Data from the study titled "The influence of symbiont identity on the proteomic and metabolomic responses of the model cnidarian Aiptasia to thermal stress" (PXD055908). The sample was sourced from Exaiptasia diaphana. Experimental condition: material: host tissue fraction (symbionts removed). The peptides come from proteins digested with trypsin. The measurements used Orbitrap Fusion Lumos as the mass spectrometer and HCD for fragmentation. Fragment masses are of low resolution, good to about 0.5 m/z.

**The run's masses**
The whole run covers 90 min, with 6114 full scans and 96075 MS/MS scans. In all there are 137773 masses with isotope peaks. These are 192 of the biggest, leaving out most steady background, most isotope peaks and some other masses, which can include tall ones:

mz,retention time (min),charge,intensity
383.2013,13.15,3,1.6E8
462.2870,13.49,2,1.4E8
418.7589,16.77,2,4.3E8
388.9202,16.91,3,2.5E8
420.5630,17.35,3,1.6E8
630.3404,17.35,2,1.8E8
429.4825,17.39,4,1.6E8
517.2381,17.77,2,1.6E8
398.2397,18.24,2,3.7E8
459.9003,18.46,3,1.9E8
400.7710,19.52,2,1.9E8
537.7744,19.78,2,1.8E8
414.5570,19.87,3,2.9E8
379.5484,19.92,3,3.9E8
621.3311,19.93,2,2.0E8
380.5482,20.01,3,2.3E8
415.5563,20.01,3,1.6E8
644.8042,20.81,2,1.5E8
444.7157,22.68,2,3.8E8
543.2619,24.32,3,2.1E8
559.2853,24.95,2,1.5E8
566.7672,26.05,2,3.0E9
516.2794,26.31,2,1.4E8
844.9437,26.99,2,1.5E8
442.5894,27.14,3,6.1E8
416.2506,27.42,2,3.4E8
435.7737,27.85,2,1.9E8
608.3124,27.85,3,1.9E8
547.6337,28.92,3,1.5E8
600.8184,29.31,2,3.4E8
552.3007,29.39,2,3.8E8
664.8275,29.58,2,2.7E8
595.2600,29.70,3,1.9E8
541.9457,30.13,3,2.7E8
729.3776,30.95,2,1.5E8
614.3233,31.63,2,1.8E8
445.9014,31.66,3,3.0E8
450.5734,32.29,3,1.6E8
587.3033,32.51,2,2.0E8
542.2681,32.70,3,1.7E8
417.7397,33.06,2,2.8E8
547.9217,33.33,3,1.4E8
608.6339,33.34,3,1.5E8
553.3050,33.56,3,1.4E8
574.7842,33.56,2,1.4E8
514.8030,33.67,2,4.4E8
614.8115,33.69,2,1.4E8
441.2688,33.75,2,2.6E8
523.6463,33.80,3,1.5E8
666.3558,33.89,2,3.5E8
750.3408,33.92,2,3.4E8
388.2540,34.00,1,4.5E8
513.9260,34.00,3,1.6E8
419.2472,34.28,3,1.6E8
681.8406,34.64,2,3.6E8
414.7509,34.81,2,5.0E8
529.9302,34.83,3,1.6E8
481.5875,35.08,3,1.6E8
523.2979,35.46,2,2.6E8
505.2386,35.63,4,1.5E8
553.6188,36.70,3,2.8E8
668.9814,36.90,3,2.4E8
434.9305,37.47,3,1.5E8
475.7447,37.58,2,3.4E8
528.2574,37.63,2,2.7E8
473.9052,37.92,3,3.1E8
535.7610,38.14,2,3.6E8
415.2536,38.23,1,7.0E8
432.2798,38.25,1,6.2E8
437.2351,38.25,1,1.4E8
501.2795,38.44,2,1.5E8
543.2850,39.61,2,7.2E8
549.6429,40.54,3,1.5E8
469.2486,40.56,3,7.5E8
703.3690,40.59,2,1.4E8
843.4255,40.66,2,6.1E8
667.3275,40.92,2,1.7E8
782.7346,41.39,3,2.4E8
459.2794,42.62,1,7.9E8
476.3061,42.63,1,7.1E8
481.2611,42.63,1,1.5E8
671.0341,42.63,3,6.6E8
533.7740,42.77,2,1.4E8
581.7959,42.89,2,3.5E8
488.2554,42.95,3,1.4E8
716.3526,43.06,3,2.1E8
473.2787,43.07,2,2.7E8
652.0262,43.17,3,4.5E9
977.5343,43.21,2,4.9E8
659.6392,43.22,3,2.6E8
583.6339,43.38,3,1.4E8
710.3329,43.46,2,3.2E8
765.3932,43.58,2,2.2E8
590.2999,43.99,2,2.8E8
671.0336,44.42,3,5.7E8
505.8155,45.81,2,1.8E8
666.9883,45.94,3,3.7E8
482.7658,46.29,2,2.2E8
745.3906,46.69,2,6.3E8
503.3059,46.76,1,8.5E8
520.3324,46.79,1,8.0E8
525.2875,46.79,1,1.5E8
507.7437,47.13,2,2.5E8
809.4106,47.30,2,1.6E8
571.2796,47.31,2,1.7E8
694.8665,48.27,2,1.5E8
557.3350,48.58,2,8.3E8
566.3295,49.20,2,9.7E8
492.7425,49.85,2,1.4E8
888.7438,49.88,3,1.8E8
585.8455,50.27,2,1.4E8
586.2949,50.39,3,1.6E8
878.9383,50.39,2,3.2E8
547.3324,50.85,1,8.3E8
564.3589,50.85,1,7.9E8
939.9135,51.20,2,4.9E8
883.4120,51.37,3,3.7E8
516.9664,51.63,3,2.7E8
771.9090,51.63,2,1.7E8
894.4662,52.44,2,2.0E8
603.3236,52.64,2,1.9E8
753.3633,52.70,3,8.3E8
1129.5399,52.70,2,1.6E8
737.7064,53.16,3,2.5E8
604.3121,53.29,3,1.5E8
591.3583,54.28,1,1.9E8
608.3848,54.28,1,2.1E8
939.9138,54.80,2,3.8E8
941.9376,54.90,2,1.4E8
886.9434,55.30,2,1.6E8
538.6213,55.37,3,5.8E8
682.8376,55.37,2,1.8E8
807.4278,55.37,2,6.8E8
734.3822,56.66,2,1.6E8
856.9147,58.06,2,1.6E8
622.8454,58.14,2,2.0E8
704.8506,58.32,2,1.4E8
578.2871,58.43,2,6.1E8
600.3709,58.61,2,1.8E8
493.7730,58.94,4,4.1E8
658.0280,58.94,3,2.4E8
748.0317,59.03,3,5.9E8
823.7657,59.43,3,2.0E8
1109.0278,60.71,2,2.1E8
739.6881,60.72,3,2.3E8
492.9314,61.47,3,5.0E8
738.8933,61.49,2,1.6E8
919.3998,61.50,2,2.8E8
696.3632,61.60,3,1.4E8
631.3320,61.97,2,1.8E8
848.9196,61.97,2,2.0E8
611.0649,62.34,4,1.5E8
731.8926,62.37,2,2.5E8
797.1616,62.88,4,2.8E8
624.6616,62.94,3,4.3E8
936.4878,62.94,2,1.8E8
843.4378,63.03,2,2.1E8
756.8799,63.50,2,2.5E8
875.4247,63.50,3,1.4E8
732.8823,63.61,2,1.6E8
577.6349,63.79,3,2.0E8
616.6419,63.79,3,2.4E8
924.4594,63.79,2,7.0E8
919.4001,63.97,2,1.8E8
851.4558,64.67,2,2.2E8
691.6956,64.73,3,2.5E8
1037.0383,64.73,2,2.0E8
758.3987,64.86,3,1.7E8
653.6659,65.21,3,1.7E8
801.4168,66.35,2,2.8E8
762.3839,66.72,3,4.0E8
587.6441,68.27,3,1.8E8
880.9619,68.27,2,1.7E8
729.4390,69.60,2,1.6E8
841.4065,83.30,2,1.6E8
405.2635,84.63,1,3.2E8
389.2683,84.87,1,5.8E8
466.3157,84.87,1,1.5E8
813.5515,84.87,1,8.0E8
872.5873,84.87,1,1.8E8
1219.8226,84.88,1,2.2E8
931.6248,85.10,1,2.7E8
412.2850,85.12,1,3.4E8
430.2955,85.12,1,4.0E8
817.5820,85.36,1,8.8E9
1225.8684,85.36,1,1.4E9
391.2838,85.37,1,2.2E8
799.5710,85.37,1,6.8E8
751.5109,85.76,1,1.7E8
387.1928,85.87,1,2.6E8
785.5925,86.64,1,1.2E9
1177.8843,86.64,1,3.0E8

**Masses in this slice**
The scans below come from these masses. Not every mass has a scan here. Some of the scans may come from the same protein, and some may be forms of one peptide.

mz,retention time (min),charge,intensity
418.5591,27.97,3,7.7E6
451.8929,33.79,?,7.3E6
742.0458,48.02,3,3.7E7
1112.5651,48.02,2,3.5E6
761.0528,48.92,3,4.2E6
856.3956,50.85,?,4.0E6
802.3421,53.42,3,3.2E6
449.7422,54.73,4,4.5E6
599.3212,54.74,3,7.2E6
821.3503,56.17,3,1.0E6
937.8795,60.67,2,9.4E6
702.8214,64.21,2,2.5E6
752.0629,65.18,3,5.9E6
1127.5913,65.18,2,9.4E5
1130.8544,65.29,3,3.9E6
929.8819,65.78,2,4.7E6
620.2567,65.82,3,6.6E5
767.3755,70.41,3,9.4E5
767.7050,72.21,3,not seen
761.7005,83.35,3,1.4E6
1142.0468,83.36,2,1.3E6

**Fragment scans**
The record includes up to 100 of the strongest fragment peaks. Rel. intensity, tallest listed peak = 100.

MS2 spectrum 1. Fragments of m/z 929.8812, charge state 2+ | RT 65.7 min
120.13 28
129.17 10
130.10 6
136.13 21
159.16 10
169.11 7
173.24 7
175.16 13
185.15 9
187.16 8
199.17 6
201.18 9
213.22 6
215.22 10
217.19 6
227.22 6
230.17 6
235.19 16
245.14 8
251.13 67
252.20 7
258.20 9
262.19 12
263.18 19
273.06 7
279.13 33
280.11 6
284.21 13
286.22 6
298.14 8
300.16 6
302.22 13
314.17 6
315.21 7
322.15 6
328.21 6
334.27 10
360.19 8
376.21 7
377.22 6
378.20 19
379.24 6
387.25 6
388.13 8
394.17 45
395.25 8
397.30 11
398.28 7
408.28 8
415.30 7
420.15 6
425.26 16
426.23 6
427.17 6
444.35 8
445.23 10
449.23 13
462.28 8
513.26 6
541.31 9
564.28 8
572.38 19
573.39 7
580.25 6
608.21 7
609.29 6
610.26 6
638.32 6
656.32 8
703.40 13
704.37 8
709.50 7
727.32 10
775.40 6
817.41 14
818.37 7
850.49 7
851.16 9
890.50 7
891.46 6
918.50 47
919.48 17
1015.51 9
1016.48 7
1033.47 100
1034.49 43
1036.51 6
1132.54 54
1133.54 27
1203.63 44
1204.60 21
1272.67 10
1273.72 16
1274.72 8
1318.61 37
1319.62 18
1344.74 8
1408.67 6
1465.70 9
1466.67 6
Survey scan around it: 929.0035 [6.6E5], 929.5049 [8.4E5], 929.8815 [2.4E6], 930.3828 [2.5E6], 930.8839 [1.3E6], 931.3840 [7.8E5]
Peak identities:
  175.16 y1 +R
  262.19 y2 +S
  425.26 y3 +Y
  572.38 y4 +F
  703.40 y5 +M
  817.41 y6 +N
  918.50 y7 +T
  1033.47 y8 +D
  1132.54 y9 +V
  1203.63 y10 +A
  1318.61 y11 +D
  1465.70 y12 +F
  279.13 b2 +DY
  394.17 b3 +D
  541.31 b4 +F
  656.32 b5 +D
  727.32 b6 +A
  245.14 y2-NH3
  408.28 y3-NH3
  1015.51 y8-H2O
  376.21 b3-H2O
  638.32 b5-H2O
  251.13 a2
  513.26 a4
  120.13 immonium F
  136.13 immonium Y
  395.25 b3 iso1
  426.23 y3 iso1
  573.39 y4 iso1
  704.37 y5 iso1
  818.37 y6 iso1
  919.48 y7 iso1
  1034.49 y8 iso1
  1133.54 y9 iso1
  1204.60 y10 iso1
  1319.62 y11 iso1
  1466.67 y12 iso1
Call: DYDFDAVDTNMFYSR (firm, 99%)
Protein: Uncharacterized protein (A0A913X0D8)

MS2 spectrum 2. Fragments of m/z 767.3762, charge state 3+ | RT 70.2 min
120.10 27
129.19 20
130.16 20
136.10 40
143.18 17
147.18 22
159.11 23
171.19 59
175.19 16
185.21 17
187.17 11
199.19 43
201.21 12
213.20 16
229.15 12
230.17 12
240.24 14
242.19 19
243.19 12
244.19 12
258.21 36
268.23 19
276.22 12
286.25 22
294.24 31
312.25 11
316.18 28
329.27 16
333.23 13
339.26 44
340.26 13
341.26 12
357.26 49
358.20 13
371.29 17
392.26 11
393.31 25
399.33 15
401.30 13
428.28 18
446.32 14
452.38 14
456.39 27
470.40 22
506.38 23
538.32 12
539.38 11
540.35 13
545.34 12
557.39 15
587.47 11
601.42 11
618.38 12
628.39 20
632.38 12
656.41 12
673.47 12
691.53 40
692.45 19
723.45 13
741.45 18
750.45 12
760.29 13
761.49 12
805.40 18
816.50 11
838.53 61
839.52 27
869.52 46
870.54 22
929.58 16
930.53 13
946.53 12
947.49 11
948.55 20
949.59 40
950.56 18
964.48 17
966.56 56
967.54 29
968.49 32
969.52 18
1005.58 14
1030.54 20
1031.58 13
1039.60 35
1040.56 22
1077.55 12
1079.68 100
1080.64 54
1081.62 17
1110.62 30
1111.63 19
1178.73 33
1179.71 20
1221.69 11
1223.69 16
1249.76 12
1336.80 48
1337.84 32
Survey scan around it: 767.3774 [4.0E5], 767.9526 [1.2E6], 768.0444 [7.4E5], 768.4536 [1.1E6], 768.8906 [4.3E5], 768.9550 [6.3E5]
Peak identities:
  147.18 y1 +K
  399.33 y3 +HD
  628.39 y5 +TQ
  741.45 y6 +L
  869.52 y8 +GA
  1039.60 y10 +GI
  1110.62 y11 +A
  1223.69 y12 +L
  1336.80 y13 +L
  333.23 b3 +QGM[Oxidation]
  446.32 b4 +L
  618.38 b6 +GD
  964.48 b8 +C[Carbamidomethyl]W
  244.19 y2-H2O
  723.45 y6-H2O
  316.18 b3-NH3
  428.28 b4-H2O
  760.29 b7-H2O
  371.29 y6^2 or y11^3
  1077.55 b9 or b20^2
  159.11 immonium W
  870.54 y8 iso1
  1040.56 y10 iso1
  1111.63 y11 iso1
  1337.84 y13 iso1
Call: QGM[Oxidation]LGDC[Carbamidomethyl]WLLAGIGALTQHDK (firm, 99%)
Protein: Uncharacterized protein (A0A913X0D8)

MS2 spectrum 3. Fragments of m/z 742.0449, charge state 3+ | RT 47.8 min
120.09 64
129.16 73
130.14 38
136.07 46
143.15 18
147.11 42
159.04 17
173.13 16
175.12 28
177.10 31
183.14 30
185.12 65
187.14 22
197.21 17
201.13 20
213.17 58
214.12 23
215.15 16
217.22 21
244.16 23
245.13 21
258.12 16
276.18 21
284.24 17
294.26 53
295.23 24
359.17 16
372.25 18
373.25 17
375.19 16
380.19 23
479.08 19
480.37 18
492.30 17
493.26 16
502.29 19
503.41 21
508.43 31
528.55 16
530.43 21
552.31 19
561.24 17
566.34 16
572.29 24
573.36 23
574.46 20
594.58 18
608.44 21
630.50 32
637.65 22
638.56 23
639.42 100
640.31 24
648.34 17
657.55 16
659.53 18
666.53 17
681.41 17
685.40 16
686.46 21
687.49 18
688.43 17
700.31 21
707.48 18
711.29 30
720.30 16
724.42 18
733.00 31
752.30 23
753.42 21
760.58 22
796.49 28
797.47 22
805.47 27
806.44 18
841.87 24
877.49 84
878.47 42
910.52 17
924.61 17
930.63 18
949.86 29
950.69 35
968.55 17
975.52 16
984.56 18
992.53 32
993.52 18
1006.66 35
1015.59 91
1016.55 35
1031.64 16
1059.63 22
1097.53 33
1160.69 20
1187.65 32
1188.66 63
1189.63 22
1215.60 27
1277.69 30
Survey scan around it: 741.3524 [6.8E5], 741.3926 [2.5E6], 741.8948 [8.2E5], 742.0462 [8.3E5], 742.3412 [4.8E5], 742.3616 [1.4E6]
Peak identities:
  175.12 y1 +R
  503.41 y5
  877.49 y8 +PNY
  992.53 y9 +D
  711.29 y13^2
  760.58 y14^2 +V
  841.87 y15^2 +Y
  949.86 y17^2 +TD
  1006.66 y18^2 +I
  213.17 b2 +VL
  648.34 y6-H2O
  185.12 a2
  666.53 y6 or y12-H2O^2
  136.07 immonium Y
  878.47 y8 iso1
  993.52 y9 iso1
Call: VLITDYVADNKDPNYTGAVR (firm, 99%)
Protein: Uncharacterized protein (A0A913X0D8)

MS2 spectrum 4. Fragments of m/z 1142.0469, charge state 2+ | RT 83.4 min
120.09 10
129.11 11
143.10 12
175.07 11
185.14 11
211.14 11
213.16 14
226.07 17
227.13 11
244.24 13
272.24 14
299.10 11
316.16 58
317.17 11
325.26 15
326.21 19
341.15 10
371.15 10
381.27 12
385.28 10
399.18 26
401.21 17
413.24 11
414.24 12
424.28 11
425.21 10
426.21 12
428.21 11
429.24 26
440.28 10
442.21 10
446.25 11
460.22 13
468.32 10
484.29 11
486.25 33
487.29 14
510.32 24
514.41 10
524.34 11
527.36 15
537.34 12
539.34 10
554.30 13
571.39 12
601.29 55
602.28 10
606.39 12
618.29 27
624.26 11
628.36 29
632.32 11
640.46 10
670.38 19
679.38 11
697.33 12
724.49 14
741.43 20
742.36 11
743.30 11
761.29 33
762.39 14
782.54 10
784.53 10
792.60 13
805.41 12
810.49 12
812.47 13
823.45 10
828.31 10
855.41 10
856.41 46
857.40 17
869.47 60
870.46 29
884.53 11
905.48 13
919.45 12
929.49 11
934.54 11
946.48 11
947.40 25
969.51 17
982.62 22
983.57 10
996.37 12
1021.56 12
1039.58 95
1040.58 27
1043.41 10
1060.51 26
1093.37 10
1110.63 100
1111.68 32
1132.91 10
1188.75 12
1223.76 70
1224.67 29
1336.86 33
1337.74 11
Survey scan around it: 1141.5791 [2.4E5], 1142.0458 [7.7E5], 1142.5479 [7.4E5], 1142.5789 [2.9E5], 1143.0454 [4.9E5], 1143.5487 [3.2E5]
Against scan 2, the neutral mass is about 17.03 Da lighter. The peaks in common include that scan's y3, y5, y6, y8, y10, y11, y12 and y13. Shifted by that mass: that scan's b3 to 316.16, b4 to 429.24, b6 to 601.29, b8 to 947.40.
Peak identities:
  399.18 y3 +HDK
  527.36 y4 +Q
  628.36 y5 +T
  741.43 y6 +L
  812.47 y7 +A
  869.47 y8 +G
  982.62 y9 +I
  1039.58 y10 +G
  1110.63 y11 +A
  1223.76 y12 +L
  1336.86 y13 +L
  316.16 b3 +[Gln->pyro-Glu]-QGM[Oxidation]
  429.24 b4 +L
  486.25 b5 +G
  601.29 b6 +D
  761.29 b7 +C[Carbamidomethyl]
  947.40 b8 +W
  1060.51 b9 +L
  129.11 y1-H2O
  381.27 y3-H2O
  510.32 y4-NH3
  1021.56 y10-H2O
  299.10 b3-NH3
  468.32 b5-H2O
  1043.41 b9-NH3
  401.21 a4
  487.29 b5 iso1
  602.28 b6 iso1
  742.36 y6 iso1
  762.39 b7 iso1
  870.46 y8 iso1
  983.57 y9 iso1
  1040.58 y10 iso1
  1111.68 y11 iso1
  1224.67 y12 iso1
  1337.74 y13 iso1
Call: [Gln->pyro-Glu]-QGM[Oxidation]LGDC[Carbamidomethyl]WLLAGIGALTQHDK (firm, 99%)
Protein: Uncharacterized protein (A0A913X0D8)

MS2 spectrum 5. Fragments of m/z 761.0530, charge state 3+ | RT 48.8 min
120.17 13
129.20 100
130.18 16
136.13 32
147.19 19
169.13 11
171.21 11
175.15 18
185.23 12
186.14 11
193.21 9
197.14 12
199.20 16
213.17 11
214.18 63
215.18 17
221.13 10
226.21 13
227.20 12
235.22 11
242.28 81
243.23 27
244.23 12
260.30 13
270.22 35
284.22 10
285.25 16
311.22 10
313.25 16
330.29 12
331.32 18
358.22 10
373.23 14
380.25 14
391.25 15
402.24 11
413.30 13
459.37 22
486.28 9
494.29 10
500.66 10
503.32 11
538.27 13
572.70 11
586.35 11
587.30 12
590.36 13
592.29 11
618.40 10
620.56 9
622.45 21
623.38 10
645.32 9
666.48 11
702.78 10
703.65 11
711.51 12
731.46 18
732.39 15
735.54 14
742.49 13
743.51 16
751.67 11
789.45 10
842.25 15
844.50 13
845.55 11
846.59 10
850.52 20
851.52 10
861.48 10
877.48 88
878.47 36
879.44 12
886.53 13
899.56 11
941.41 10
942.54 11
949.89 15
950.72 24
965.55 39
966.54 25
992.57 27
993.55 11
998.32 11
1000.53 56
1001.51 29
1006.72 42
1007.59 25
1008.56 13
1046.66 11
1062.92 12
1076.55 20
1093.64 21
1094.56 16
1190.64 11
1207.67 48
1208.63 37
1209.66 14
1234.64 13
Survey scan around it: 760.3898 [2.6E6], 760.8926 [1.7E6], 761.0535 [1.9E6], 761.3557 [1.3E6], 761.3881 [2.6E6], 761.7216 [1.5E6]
Against scan 3, the neutral mass is about 57.02 Da heavier. Recurring here: scan 3's y1, y5, y8, y9, y15^2, y17^2 and y18^2. Moved by the same mass: that scan's b2 to 270.22.
Peak identities:
  175.15 y1 +R
  402.24 y4 +GAV
  503.32 y5 +T
  666.48 y6 +Y
  877.48 y8 +PN
  992.57 y9 +D
  1234.64 y11 +NK
  842.25 y15^2
  899.56 y16^2 +D
  949.89 y17^2 +T
  1006.72 y18^2 +I
  270.22 b2 +[Carbamidomethyl]-VL
  861.48 b7
  645.32 b11^2
  129.20 a1
  242.28 a2
  751.67 b13^2 or y14-H2O^2
  136.13 immonium Y
  878.47 y8 iso1
  993.55 y9 iso1
Call: [Carbamidomethyl]-VLITDYVADNKDPNYTGAVR (fair, 80%)
Protein: Uncharacterized protein (A0A913X0D8), if the peptide is right

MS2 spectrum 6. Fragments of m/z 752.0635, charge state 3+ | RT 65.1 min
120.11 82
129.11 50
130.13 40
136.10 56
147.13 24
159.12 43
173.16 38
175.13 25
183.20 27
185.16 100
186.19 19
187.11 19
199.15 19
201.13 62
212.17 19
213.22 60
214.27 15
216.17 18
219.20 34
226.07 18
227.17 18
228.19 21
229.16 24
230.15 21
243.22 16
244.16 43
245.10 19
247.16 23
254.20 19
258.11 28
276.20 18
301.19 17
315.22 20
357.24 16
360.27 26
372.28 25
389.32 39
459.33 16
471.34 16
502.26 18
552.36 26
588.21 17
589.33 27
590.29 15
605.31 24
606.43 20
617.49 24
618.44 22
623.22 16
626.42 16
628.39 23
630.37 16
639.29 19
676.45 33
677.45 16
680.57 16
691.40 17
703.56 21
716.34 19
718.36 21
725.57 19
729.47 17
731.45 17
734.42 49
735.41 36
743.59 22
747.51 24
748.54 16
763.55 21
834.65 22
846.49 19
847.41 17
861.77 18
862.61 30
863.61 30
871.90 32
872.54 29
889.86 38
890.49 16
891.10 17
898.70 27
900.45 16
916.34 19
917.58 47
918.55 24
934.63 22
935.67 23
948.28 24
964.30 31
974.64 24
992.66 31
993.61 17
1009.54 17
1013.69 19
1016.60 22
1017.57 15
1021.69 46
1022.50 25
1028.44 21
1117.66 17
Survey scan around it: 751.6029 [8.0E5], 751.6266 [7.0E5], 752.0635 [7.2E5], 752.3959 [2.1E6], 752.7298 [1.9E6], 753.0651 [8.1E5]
Peak identities:
  147.13 y1 +K
  276.20 y2 +E
  389.32 y3 +L
  589.33 y5 +SL
  676.45 y6 +S
  862.61 y7 +W
  1009.54 y8 +F
  834.65 y14^2
  898.70 y15^2 +Q
  948.28 y16^2 +V
  1021.69 y17^2 +F
  213.22 b2 +LV
  360.27 b3 +F
  459.33 b4 +V
  129.11 y1-H2O
  372.28 y3-NH3
  185.16 a2
  502.26 y4 or b9^2
  120.11 immonium F
  159.12 immonium W
  677.45 y6 iso1
Call: LVFVQSAEKNEFWSSLLEK (firm, 99%)
Protein: Uncharacterized protein (A0A913X0D8)

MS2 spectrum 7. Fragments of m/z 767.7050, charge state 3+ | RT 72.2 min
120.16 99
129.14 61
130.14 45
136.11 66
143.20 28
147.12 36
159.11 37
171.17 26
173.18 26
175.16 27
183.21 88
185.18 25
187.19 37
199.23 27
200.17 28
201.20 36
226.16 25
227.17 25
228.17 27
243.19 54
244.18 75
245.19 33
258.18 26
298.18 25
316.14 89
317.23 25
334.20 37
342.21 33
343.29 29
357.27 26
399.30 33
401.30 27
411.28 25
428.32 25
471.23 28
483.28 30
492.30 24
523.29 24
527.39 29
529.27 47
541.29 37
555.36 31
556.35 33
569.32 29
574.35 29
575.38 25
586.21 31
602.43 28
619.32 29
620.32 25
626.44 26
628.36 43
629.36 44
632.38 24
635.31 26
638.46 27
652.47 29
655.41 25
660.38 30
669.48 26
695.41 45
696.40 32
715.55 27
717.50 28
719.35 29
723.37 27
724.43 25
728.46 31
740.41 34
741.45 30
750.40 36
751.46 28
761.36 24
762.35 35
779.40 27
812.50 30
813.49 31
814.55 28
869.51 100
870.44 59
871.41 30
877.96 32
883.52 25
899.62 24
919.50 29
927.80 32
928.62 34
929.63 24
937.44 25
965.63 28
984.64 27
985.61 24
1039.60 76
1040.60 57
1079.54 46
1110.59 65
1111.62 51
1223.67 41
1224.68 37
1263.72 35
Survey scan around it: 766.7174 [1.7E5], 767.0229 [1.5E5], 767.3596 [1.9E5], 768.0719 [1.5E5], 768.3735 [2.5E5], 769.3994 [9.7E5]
Relative to scan 2, the neutral mass is about 0.99 Da heavier. Recurring here: scan 2's y1, y3, y5, y6, y8, y10, y11 and y12.
Peak identities:
  147.12 y1 +K
  399.30 y3 +HD
  200.17 y3^2
  527.39 y4 +Q
  628.36 y5 +T
  741.45 y6 +L
  812.50 y7 +A
  869.51 y8 +G
  1039.60 y10 +GI
  1110.59 y11 +A
  1223.67 y12 +L
  899.62 y16^2
  984.64 y18^2 +LG
  187.19 b2 +Q[Deamidated]G
  334.20 b3 +M[Oxidation]
  619.32 b6 +LGD
  779.40 b7 +C[Carbamidomethyl]
  660.38 b12^2
  129.14 y1-H2O
  316.14 b3-H2O
  761.36 b7-H2O
  937.44 a8
  159.11 immonium W
  870.44 y8 iso1
  1040.60 y10 iso1
  1111.62 y11 iso1
  1224.68 y12 iso1
Call: Q[Deamidated]GM[Oxidation]LGDC[Carbamidomethyl]WLLAGIGALTQHDK (firm, 99%)
Protein: Uncharacterized protein (A0A913X0D8)

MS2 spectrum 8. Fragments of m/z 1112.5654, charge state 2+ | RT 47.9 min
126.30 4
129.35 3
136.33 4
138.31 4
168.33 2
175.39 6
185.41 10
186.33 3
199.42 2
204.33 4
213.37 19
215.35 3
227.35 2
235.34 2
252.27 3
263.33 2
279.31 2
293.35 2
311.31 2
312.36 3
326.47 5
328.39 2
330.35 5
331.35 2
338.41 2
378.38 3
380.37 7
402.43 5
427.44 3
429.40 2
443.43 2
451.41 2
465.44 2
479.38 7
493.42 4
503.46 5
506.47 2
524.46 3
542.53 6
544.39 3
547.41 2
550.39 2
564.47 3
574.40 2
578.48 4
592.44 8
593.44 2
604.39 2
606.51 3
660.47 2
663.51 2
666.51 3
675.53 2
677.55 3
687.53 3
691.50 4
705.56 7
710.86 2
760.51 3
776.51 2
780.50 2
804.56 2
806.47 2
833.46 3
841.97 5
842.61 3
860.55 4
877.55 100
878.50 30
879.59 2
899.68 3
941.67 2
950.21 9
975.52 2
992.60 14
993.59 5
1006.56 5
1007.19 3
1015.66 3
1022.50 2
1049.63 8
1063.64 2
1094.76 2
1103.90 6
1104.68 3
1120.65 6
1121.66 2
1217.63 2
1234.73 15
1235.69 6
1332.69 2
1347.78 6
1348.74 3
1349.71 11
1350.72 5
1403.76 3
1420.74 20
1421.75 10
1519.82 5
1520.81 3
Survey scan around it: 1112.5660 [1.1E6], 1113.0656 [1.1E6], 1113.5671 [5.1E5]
The same neutral mass as scan 3, in a different charge state and at about the same time. Recurring here: that scan's b2, y5, y8, y9, y14^2, y15^2, y17^2 and y18^2.
Peak identities:
  402.43 y4
  503.46 y5 +T
  666.51 y6 +Y
  780.50 y7 +N
  877.55 y8 +P
  992.60 y9 +D
  1120.65 y10 +K
  1234.73 y11 +N
  1349.71 y12 +D
  1420.74 y13 +A
  1519.82 y14 +V
  760.51 y14^2
  841.97 y15^2 +Y
  950.21 y17^2 +TD
  1006.56 y18^2 +I
  213.37 b2 +VL
  326.47 b3 +I
  427.44 b4 +T
  542.53 b5 +D
  705.56 b6 +Y
  804.56 b7 +V
  1347.78 b12
  860.55 y8-NH3
  975.52 y9-NH3
  1332.69 y12-NH3
  1403.76 y13-NH3
  524.46 b5-H2O
  687.53 b6-H2O
  185.41 a2
  677.55 a6
  878.50 y8 iso1
  993.59 y9 iso1
  1121.66 y10 iso1
  1235.69 y11 iso1
  1348.74 b12 iso1
  1350.72 y12 iso1
  1421.75 y13 iso1
  1520.81 y14 iso1
Call: VLITDYVADNKDPNYTGAVR (firm, 99%)
Protein: Uncharacterized protein (A0A913X0D8)

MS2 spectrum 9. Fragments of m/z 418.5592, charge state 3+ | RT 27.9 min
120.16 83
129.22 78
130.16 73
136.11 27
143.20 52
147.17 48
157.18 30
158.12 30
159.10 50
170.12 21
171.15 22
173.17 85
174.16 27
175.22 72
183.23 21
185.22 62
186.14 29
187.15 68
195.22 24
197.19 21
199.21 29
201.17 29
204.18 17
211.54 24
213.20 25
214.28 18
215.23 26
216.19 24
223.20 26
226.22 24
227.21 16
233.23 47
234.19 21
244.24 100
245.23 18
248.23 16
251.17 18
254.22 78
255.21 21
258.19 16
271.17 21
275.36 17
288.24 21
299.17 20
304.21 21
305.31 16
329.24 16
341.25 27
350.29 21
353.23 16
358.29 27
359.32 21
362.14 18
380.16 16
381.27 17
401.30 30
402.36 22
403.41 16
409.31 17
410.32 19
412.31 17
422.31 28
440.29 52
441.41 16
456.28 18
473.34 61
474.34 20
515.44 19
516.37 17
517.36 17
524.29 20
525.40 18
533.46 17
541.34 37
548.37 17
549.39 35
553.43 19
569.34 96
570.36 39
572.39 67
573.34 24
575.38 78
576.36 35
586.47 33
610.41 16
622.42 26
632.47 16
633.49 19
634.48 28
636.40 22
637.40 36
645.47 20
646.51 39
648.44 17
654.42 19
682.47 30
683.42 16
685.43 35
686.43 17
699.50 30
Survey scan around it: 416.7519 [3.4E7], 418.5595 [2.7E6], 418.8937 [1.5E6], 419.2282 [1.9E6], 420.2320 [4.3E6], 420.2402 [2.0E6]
Peak identities:
  147.17 y1 +K
  244.24 y2 +P
  358.29 y3 +N
  473.34 y4 +D
  572.39 y5 +V
  685.43 y6 +L
  549.39 y9^2 +PWE
  254.22 b2 +RP
  440.29 b3 +W
  569.34 b4 +E
  682.47 b5 +L
  456.28 y4-NH3
  422.31 b3-H2O
  412.31 a3
  129.22 a1 or y1-H2O
  226.22 a2 or y2-H2O
  159.10 immonium W
  441.41 b3 iso1
  474.34 y4 iso1
  570.36 b4 iso1
  573.34 y5 iso1
  683.42 b5 iso1
  686.43 y6 iso1
Call: RPWELVDNPK (firm, 99%)
Protein: Uncharacterized protein (A0A913X0D8)

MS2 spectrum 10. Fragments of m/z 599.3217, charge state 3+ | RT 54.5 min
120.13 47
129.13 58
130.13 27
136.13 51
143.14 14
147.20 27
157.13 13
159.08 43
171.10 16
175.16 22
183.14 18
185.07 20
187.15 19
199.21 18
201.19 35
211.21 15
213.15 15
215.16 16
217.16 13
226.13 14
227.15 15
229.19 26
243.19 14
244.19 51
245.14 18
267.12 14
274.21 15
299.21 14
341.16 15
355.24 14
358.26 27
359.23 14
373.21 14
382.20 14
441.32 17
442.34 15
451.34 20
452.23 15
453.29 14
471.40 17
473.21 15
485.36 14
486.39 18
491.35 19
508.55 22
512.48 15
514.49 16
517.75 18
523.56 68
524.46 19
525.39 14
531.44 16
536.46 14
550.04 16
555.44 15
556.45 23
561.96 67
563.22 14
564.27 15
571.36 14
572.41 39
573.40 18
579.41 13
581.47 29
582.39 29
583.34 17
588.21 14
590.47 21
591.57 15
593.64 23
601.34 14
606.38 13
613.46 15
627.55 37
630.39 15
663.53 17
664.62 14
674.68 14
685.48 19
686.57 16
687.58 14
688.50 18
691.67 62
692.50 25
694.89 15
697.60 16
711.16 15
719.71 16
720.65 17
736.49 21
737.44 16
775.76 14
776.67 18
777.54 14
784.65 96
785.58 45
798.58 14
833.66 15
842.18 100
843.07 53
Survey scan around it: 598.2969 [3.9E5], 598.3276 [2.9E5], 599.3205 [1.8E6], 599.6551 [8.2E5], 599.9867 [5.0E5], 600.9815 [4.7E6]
Against scan 9, the neutral mass is about 542.29 Da heavier. Recurring here: that scan's y1, y2, y3, y4, y5 and y6.
Peak identities:
  147.20 y1 +K
  244.19 y2 +P
  358.26 y3 +N
  473.21 y4 +D
  572.41 y5 +V
  685.48 y6 +L
  627.55 y10^2
  691.67 y11^2 +K
  784.65 y12^2 +W
  523.56 y12^3
  842.18 y13^2 +D
  561.96 y13^3
  229.19 b2 +ID
  556.45 b8^2
  129.13 y1-H2O
  211.21 b2-H2O
  201.19 a2
  159.08 immonium W
  573.40 y5 iso1
Call: IDWKRPWELVDNPK (firm, 99%)
Protein: Uncharacterized protein (A0A913X0D8)

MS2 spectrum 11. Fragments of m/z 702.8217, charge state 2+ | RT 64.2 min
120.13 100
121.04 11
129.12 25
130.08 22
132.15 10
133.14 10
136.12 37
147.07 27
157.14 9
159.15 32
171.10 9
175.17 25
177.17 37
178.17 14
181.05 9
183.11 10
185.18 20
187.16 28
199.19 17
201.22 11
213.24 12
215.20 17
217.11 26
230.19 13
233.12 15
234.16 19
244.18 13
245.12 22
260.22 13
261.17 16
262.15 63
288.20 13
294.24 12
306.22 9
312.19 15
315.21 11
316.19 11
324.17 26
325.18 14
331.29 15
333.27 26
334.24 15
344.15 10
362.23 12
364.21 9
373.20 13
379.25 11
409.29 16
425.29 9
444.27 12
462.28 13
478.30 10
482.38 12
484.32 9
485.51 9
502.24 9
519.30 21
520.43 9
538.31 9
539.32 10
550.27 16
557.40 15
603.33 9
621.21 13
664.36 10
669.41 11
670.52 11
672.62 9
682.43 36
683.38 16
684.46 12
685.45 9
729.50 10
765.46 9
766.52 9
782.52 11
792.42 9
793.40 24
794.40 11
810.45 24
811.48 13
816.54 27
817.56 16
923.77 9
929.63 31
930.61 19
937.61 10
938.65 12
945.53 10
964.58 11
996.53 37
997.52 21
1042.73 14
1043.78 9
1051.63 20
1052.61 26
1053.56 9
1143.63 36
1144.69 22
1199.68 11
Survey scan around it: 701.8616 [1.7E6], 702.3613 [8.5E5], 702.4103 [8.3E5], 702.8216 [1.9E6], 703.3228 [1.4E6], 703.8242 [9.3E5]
Peak identities:
  147.07 y1 +K
  333.27 y2 +W
  462.28 y3 +E
  519.30 y4 +G
  682.43 y5 +Y
  810.45 y6 +Q
  996.53 y7 +W
  1143.63 y8 +F
  262.15 b2 +FN
  409.29 b3 +F
  129.12 y1-H2O
  315.21 y2-H2O
  316.19 y2-NH3
  444.27 y3-H2O
  664.36 y5-H2O
  792.42 y6-H2O
  793.40 y6-NH3
  244.18 b2-H2O
  245.12 b2-NH3
  234.16 a2
  136.12 immonium Y
  159.15 immonium W
  520.43 y4 iso1
  683.38 y5 iso1
  794.40 y6-NH3 iso1
  811.48 y6 iso1
  997.52 y7 iso1
  1144.69 y8 iso1
Call: FNFWQYGEWK (firm, 99%)
Protein: Uncharacterized protein (A0A913X0D8)

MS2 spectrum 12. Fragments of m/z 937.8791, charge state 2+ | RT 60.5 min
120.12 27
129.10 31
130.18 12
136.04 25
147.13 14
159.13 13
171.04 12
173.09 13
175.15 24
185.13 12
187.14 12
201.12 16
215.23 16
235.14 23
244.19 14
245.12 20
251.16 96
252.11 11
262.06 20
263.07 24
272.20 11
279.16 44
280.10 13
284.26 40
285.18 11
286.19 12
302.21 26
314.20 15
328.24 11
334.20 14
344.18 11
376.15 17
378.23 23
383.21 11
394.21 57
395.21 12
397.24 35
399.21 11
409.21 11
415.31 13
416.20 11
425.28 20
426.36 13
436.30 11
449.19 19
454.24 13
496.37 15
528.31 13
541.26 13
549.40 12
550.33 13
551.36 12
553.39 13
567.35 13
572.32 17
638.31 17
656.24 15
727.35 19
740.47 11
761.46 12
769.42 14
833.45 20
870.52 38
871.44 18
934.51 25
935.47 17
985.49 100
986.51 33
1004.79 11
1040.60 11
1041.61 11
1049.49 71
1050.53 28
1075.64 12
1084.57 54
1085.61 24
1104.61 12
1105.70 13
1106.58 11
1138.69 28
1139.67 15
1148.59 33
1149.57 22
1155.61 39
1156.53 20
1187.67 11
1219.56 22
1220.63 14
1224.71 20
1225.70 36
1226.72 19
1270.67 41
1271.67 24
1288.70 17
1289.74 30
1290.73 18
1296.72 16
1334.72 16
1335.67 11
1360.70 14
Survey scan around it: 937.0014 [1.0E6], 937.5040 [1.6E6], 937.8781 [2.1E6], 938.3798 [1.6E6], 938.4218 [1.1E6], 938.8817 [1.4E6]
Compared with scan 1, the neutral mass is about 16.00 Da heavier. Shared peaks include scan 1's b2, b3, b4, b5, b6, y1, y3 and y4. Moved by the same mass: scan 1's y6 to 833.45, y7 to 934.51, y8 to 1049.49, y9 to 1148.59, y10 to 1219.56.
Peak identities:
  175.15 y1 +R
  425.28 y3 +YS
  572.32 y4 +F
  833.45 y6 +NM[Oxidation]
  934.51 y7 +T
  1049.49 y8 +D
  1148.59 y9 +V
  1219.56 y10 +A
  1334.72 y11 +D
  279.16 b2 +DY
  394.21 b3 +D
  541.26 b4 +F
  656.24 b5 +D
  727.35 b6 +A
  244.19 y2-H2O
  376.15 b3-H2O
  638.31 b5-H2O
  251.16 a2
  120.12 immonium F
  136.04 immonium Y
  395.21 b3 iso1
  935.47 y7 iso1
  1050.53 y8 iso1
  1149.57 y9 iso1
  1220.63 y10 iso1
  1335.67 y11 iso1
Call: DYDFDAVDTNM[Oxidation]FYSR (firm, 99%)
Protein: Uncharacterized protein (A0A913X0D8)

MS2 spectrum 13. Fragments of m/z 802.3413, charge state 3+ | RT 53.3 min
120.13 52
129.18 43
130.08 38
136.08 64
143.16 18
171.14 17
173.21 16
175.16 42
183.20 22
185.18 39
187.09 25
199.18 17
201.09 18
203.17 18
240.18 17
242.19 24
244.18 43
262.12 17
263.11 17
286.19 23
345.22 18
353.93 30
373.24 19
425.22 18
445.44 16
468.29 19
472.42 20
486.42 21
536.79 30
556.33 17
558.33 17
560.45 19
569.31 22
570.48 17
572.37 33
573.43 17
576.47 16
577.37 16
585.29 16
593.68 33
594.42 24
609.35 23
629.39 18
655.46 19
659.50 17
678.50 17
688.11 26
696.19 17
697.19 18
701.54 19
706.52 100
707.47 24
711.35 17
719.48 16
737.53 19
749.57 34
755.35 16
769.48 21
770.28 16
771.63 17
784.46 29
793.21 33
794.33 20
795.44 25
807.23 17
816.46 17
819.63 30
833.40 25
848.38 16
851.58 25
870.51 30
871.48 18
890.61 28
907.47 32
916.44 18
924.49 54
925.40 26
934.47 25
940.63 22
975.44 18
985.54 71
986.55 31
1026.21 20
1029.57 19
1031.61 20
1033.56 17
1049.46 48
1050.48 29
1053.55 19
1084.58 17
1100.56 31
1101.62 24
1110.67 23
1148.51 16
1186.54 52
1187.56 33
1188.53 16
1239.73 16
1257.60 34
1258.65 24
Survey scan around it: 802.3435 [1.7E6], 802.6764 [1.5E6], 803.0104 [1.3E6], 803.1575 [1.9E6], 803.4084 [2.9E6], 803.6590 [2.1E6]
Compared with scan 12, the neutral mass is about 530.26 Da heavier. Shared peaks include scan 12's y1, y3, y4, y6, y7, y8 and y9. Moved by the same mass: that scan's b3 to 924.49 (b7 here), b5 to 1186.54 (b9 here), b6 to 1257.60 (b10 here).
Peak identities:
  175.16 y1 +R
  262.12 y2 +S
  425.22 y3 +Y
  572.37 y4 +F
  719.48 y5 +M[Oxidation]
  833.40 y6 +N
  934.47 y7 +T
  1049.46 y8 +D
  1148.51 y9 +V
  924.49 b7
  1186.54 b9 +FD
  593.68 b9^2
  1257.60 b10 +A
  916.44 y7-H2O
  1053.55 b8-H2O
  629.39 b10^2 or b5-NH3
  120.13 immonium F
  136.08 immonium Y
  925.40 b7 iso1
  1050.48 y8 iso1
  1187.56 b9 iso1
  1258.65 b10 iso1
Call: NPYRDYDFDAVDTNM[Oxidation]FYSR (firm, 99%)
Protein: Uncharacterized protein (A0A913X0D8)

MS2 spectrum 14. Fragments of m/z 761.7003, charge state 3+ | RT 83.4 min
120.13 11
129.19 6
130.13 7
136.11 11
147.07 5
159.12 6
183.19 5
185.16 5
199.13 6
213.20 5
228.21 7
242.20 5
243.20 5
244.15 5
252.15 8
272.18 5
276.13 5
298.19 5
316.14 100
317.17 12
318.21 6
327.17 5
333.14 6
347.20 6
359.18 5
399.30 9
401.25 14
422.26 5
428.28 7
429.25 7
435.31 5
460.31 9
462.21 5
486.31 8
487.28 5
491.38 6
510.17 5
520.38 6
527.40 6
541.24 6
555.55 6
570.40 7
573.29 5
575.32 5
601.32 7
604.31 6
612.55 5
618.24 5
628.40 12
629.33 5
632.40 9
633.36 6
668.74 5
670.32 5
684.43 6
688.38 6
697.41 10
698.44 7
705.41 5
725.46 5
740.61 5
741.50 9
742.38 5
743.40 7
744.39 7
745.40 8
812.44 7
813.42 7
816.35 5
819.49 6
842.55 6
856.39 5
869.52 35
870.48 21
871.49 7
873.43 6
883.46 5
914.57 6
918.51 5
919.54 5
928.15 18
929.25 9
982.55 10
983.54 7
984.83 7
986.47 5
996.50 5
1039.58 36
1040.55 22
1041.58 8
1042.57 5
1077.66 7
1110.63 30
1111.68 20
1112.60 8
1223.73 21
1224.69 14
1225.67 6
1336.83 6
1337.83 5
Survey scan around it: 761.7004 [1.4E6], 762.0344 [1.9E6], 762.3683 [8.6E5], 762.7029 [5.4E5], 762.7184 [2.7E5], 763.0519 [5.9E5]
Same neutral mass as scan 4, at another charge and at about the same time. The peaks in common include scan 4's y6, y7, y8, y9, y10, y11, y12 and y13.
Peak identities:
  147.07 y1 +K
  399.30 y3 +HD
  527.40 y4 +Q
  628.40 y5 +T
  741.50 y6 +L
  812.44 y7 +A
  869.52 y8 +G
  982.55 y9 +I
  1039.58 y10 +G
  520.38 y10^2
  1110.63 y11 +A
  1223.73 y12 +L
  612.55 y12^2
  1336.83 y13 +L
  928.15 y17^2
  316.14 b3 +[Gln->pyro-Glu]-QGM[Oxidation]
  429.25 b4 +L
  486.31 b5 +G
  601.32 b6 +D
  129.19 y1-H2O
  130.13 y1-NH3
  298.19 b3-H2O
  401.25 a4
  159.12 immonium W
  629.33 y5 iso1
  742.38 y6 iso1
  870.48 y8 iso1
  983.54 y9 iso1
  1040.55 y10 iso1
  1111.68 y11 iso1
  1224.69 y12 iso1
  1337.83 y13 iso1
Call: [Gln->pyro-Glu]-QGM[Oxidation]LGDC[Carbamidomethyl]WLLAGIGALTQHDK (firm, 99%)
Protein: Uncharacterized protein (A0A913X0D8)

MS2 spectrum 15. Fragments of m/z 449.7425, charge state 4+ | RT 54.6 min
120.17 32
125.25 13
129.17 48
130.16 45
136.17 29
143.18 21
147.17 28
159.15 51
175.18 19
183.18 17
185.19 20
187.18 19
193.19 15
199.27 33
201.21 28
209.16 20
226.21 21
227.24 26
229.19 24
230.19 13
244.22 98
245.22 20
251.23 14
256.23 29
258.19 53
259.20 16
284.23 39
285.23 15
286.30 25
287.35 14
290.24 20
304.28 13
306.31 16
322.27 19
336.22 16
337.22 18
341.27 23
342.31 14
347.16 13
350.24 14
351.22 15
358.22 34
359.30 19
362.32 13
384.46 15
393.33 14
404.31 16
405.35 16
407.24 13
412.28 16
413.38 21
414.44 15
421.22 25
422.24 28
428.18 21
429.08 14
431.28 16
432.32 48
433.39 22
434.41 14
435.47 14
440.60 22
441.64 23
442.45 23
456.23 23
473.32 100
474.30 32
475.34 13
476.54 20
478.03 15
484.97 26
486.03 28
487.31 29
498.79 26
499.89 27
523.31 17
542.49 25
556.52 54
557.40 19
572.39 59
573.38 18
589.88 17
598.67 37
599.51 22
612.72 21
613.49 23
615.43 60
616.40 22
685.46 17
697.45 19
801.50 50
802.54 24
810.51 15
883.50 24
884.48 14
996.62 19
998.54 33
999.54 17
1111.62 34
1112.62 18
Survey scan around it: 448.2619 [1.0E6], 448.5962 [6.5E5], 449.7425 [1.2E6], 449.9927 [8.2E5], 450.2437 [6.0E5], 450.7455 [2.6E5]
Same neutral mass as scan 10, at another charge and at about the same time. Recurring here: scan 10's b2, b8^2, y1, y2, y3, y4, y5 and y6.
Peak identities:
  147.17 y1 +K
  244.22 y2 +P
  358.22 y3 +N
  473.32 y4 +D
  572.39 y5 +V
  685.46 y6 +L
  229.19 b2 +ID
  350.24 b5^2 +WKR
  1111.62 b8 +PWE
  556.52 b8^2
  129.17 y1-H2O
  226.21 y2-H2O
  456.23 y4-NH3
  201.21 a2
  159.15 immonium W
  474.30 y4 iso1
  573.38 y5 iso1
  1112.62 b8 iso1
Call: IDWKRPWELVDNPK (firm, 99%)
Protein: Uncharacterized protein (A0A913X0D8)

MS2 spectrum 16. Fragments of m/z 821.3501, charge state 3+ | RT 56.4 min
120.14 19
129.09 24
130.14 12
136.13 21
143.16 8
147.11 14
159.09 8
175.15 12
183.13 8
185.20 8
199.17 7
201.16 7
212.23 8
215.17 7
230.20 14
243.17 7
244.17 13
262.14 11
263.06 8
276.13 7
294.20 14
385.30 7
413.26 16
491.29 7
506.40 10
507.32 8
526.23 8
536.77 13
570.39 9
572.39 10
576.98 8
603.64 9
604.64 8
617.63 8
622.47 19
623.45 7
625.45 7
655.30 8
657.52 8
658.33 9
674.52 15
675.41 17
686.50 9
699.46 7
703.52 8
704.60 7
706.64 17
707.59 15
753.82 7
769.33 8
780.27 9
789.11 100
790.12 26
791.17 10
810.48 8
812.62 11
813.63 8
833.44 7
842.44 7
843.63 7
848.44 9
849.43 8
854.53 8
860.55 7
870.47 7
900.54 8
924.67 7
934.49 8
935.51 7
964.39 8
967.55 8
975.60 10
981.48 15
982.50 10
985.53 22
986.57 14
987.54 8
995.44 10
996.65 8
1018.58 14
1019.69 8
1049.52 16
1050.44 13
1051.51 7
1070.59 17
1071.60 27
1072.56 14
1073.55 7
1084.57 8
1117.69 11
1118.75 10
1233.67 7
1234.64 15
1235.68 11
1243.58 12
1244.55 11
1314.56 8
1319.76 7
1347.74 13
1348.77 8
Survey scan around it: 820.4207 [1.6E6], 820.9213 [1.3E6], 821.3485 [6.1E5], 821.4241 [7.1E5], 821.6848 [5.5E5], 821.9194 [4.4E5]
Relative to scan 13, the neutral mass is about 57.03 Da heavier. Shared peaks include scan 13's y1, y2, y4, y6, y7 and y8. Moved by the same mass, divided by the ion's charge: that scan's b7 to 981.48, b9 to 1243.58, b9^2 to 622.47, b10 to 1314.56.
Peak identities:
  175.15 y1 +R
  262.14 y2 +S
  572.39 y4 +FY
  833.44 y6 +NM[Oxidation]
  934.49 y7 +T
  1049.52 y8 +D
  981.48 b7
  491.29 b7^2
  1243.58 b9 +FD
  622.47 b9^2
  1314.56 b10 +A
  244.17 y2-H2O
  848.44 b6-H2O
  964.39 b7-NH3
  120.14 immonium F
  136.13 immonium Y
  982.50 b7 iso1
  1050.44 y8 iso1
  1244.55 b9 iso1
Call: [Carbamidomethyl]-NPYRDYDFDAVDTNM[Oxidation]FYSR (tentative, 55%) or NPYRD[Carbamidomethyl]YDFDAVDTNM[Oxidation]FYSR (speculative, 10%)
The doubt is over which residue is modified.
Protein: Uncharacterized protein (A0A913X0D8), if the peptide is right

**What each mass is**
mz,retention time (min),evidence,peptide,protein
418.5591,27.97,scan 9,RPWELVDNPK,Uncharacterized protein (A0A913X0D8)
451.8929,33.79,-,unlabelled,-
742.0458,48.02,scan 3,VLITDYVADNKDPNYTGAVR,Uncharacterized protein (A0A913X0D8)
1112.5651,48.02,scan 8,VLITDYVADNKDPNYTGAVR,Uncharacterized protein (A0A913X0D8)
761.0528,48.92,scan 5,[Carbamidomethyl]-VLITDYVADNKDPNYTGAVR (uncertain),"Uncharacterized protein (A0A913X0D8), if the peptide is right"
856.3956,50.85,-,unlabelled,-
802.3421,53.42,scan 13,NPYRDYDFDAVDTNM[Oxidation]FYSR,Uncharacterized protein (A0A913X0D8)
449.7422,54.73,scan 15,IDWKRPWELVDNPK,Uncharacterized protein (A0A913X0D8)
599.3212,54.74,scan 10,IDWKRPWELVDNPK,Uncharacterized protein (A0A913X0D8)
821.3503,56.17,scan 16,[Carbamidomethyl]-NPYRDYDFDAVDTNM[Oxidation]FYSR (uncertain),"Uncharacterized protein (A0A913X0D8), if the peptide is right"
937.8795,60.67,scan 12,DYDFDAVDTNM[Oxidation]FYSR,Uncharacterized protein (A0A913X0D8)
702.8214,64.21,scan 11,FNFWQYGEWK,Uncharacterized protein (A0A913X0D8)
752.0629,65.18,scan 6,LVFVQSAEKNEFWSSLLEK,Uncharacterized protein (A0A913X0D8)
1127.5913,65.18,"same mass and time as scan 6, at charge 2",LVFVQSAEKNEFWSSLLEK,Uncharacterized protein (A0A913X0D8)
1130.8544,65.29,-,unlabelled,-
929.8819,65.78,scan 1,DYDFDAVDTNMFYSR,Uncharacterized protein (A0A913X0D8)
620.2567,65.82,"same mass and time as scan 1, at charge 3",DYDFDAVDTNMFYSR,Uncharacterized protein (A0A913X0D8)
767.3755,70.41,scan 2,QGM[Oxidation]LGDC[Carbamidomethyl]WLLAGIGALTQHDK,Uncharacterized protein (A0A913X0D8)
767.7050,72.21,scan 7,Q[Deamidated]GM[Oxidation]LGDC[Carbamidomethyl]WLLAGIGALTQHDK,Uncharacterized protein (A0A913X0D8)
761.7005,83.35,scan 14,[Gln->pyro-Glu]-QGM[Oxidation]LGDC[Carbamidomethyl]WLLAGIGALTQHDK,Uncharacterized protein (A0A913X0D8)
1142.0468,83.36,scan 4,[Gln->pyro-Glu]-QGM[Oxidation]LGDC[Carbamidomethyl]WLLAGIGALTQHDK,Uncharacterized protein (A0A913X0D8)

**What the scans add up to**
- Scans 1, 2, 3, 4, 6, 7, 8, 9, 10, 11, 12, 13, 14 and 15: 8 peptides of Uncharacterized protein (A0A913X0D8). These scans cover residues 12-30, 38-51, 64-84, 89-118 and 133-151 of its 665 residues. Scans 5 and 16 may belong here too.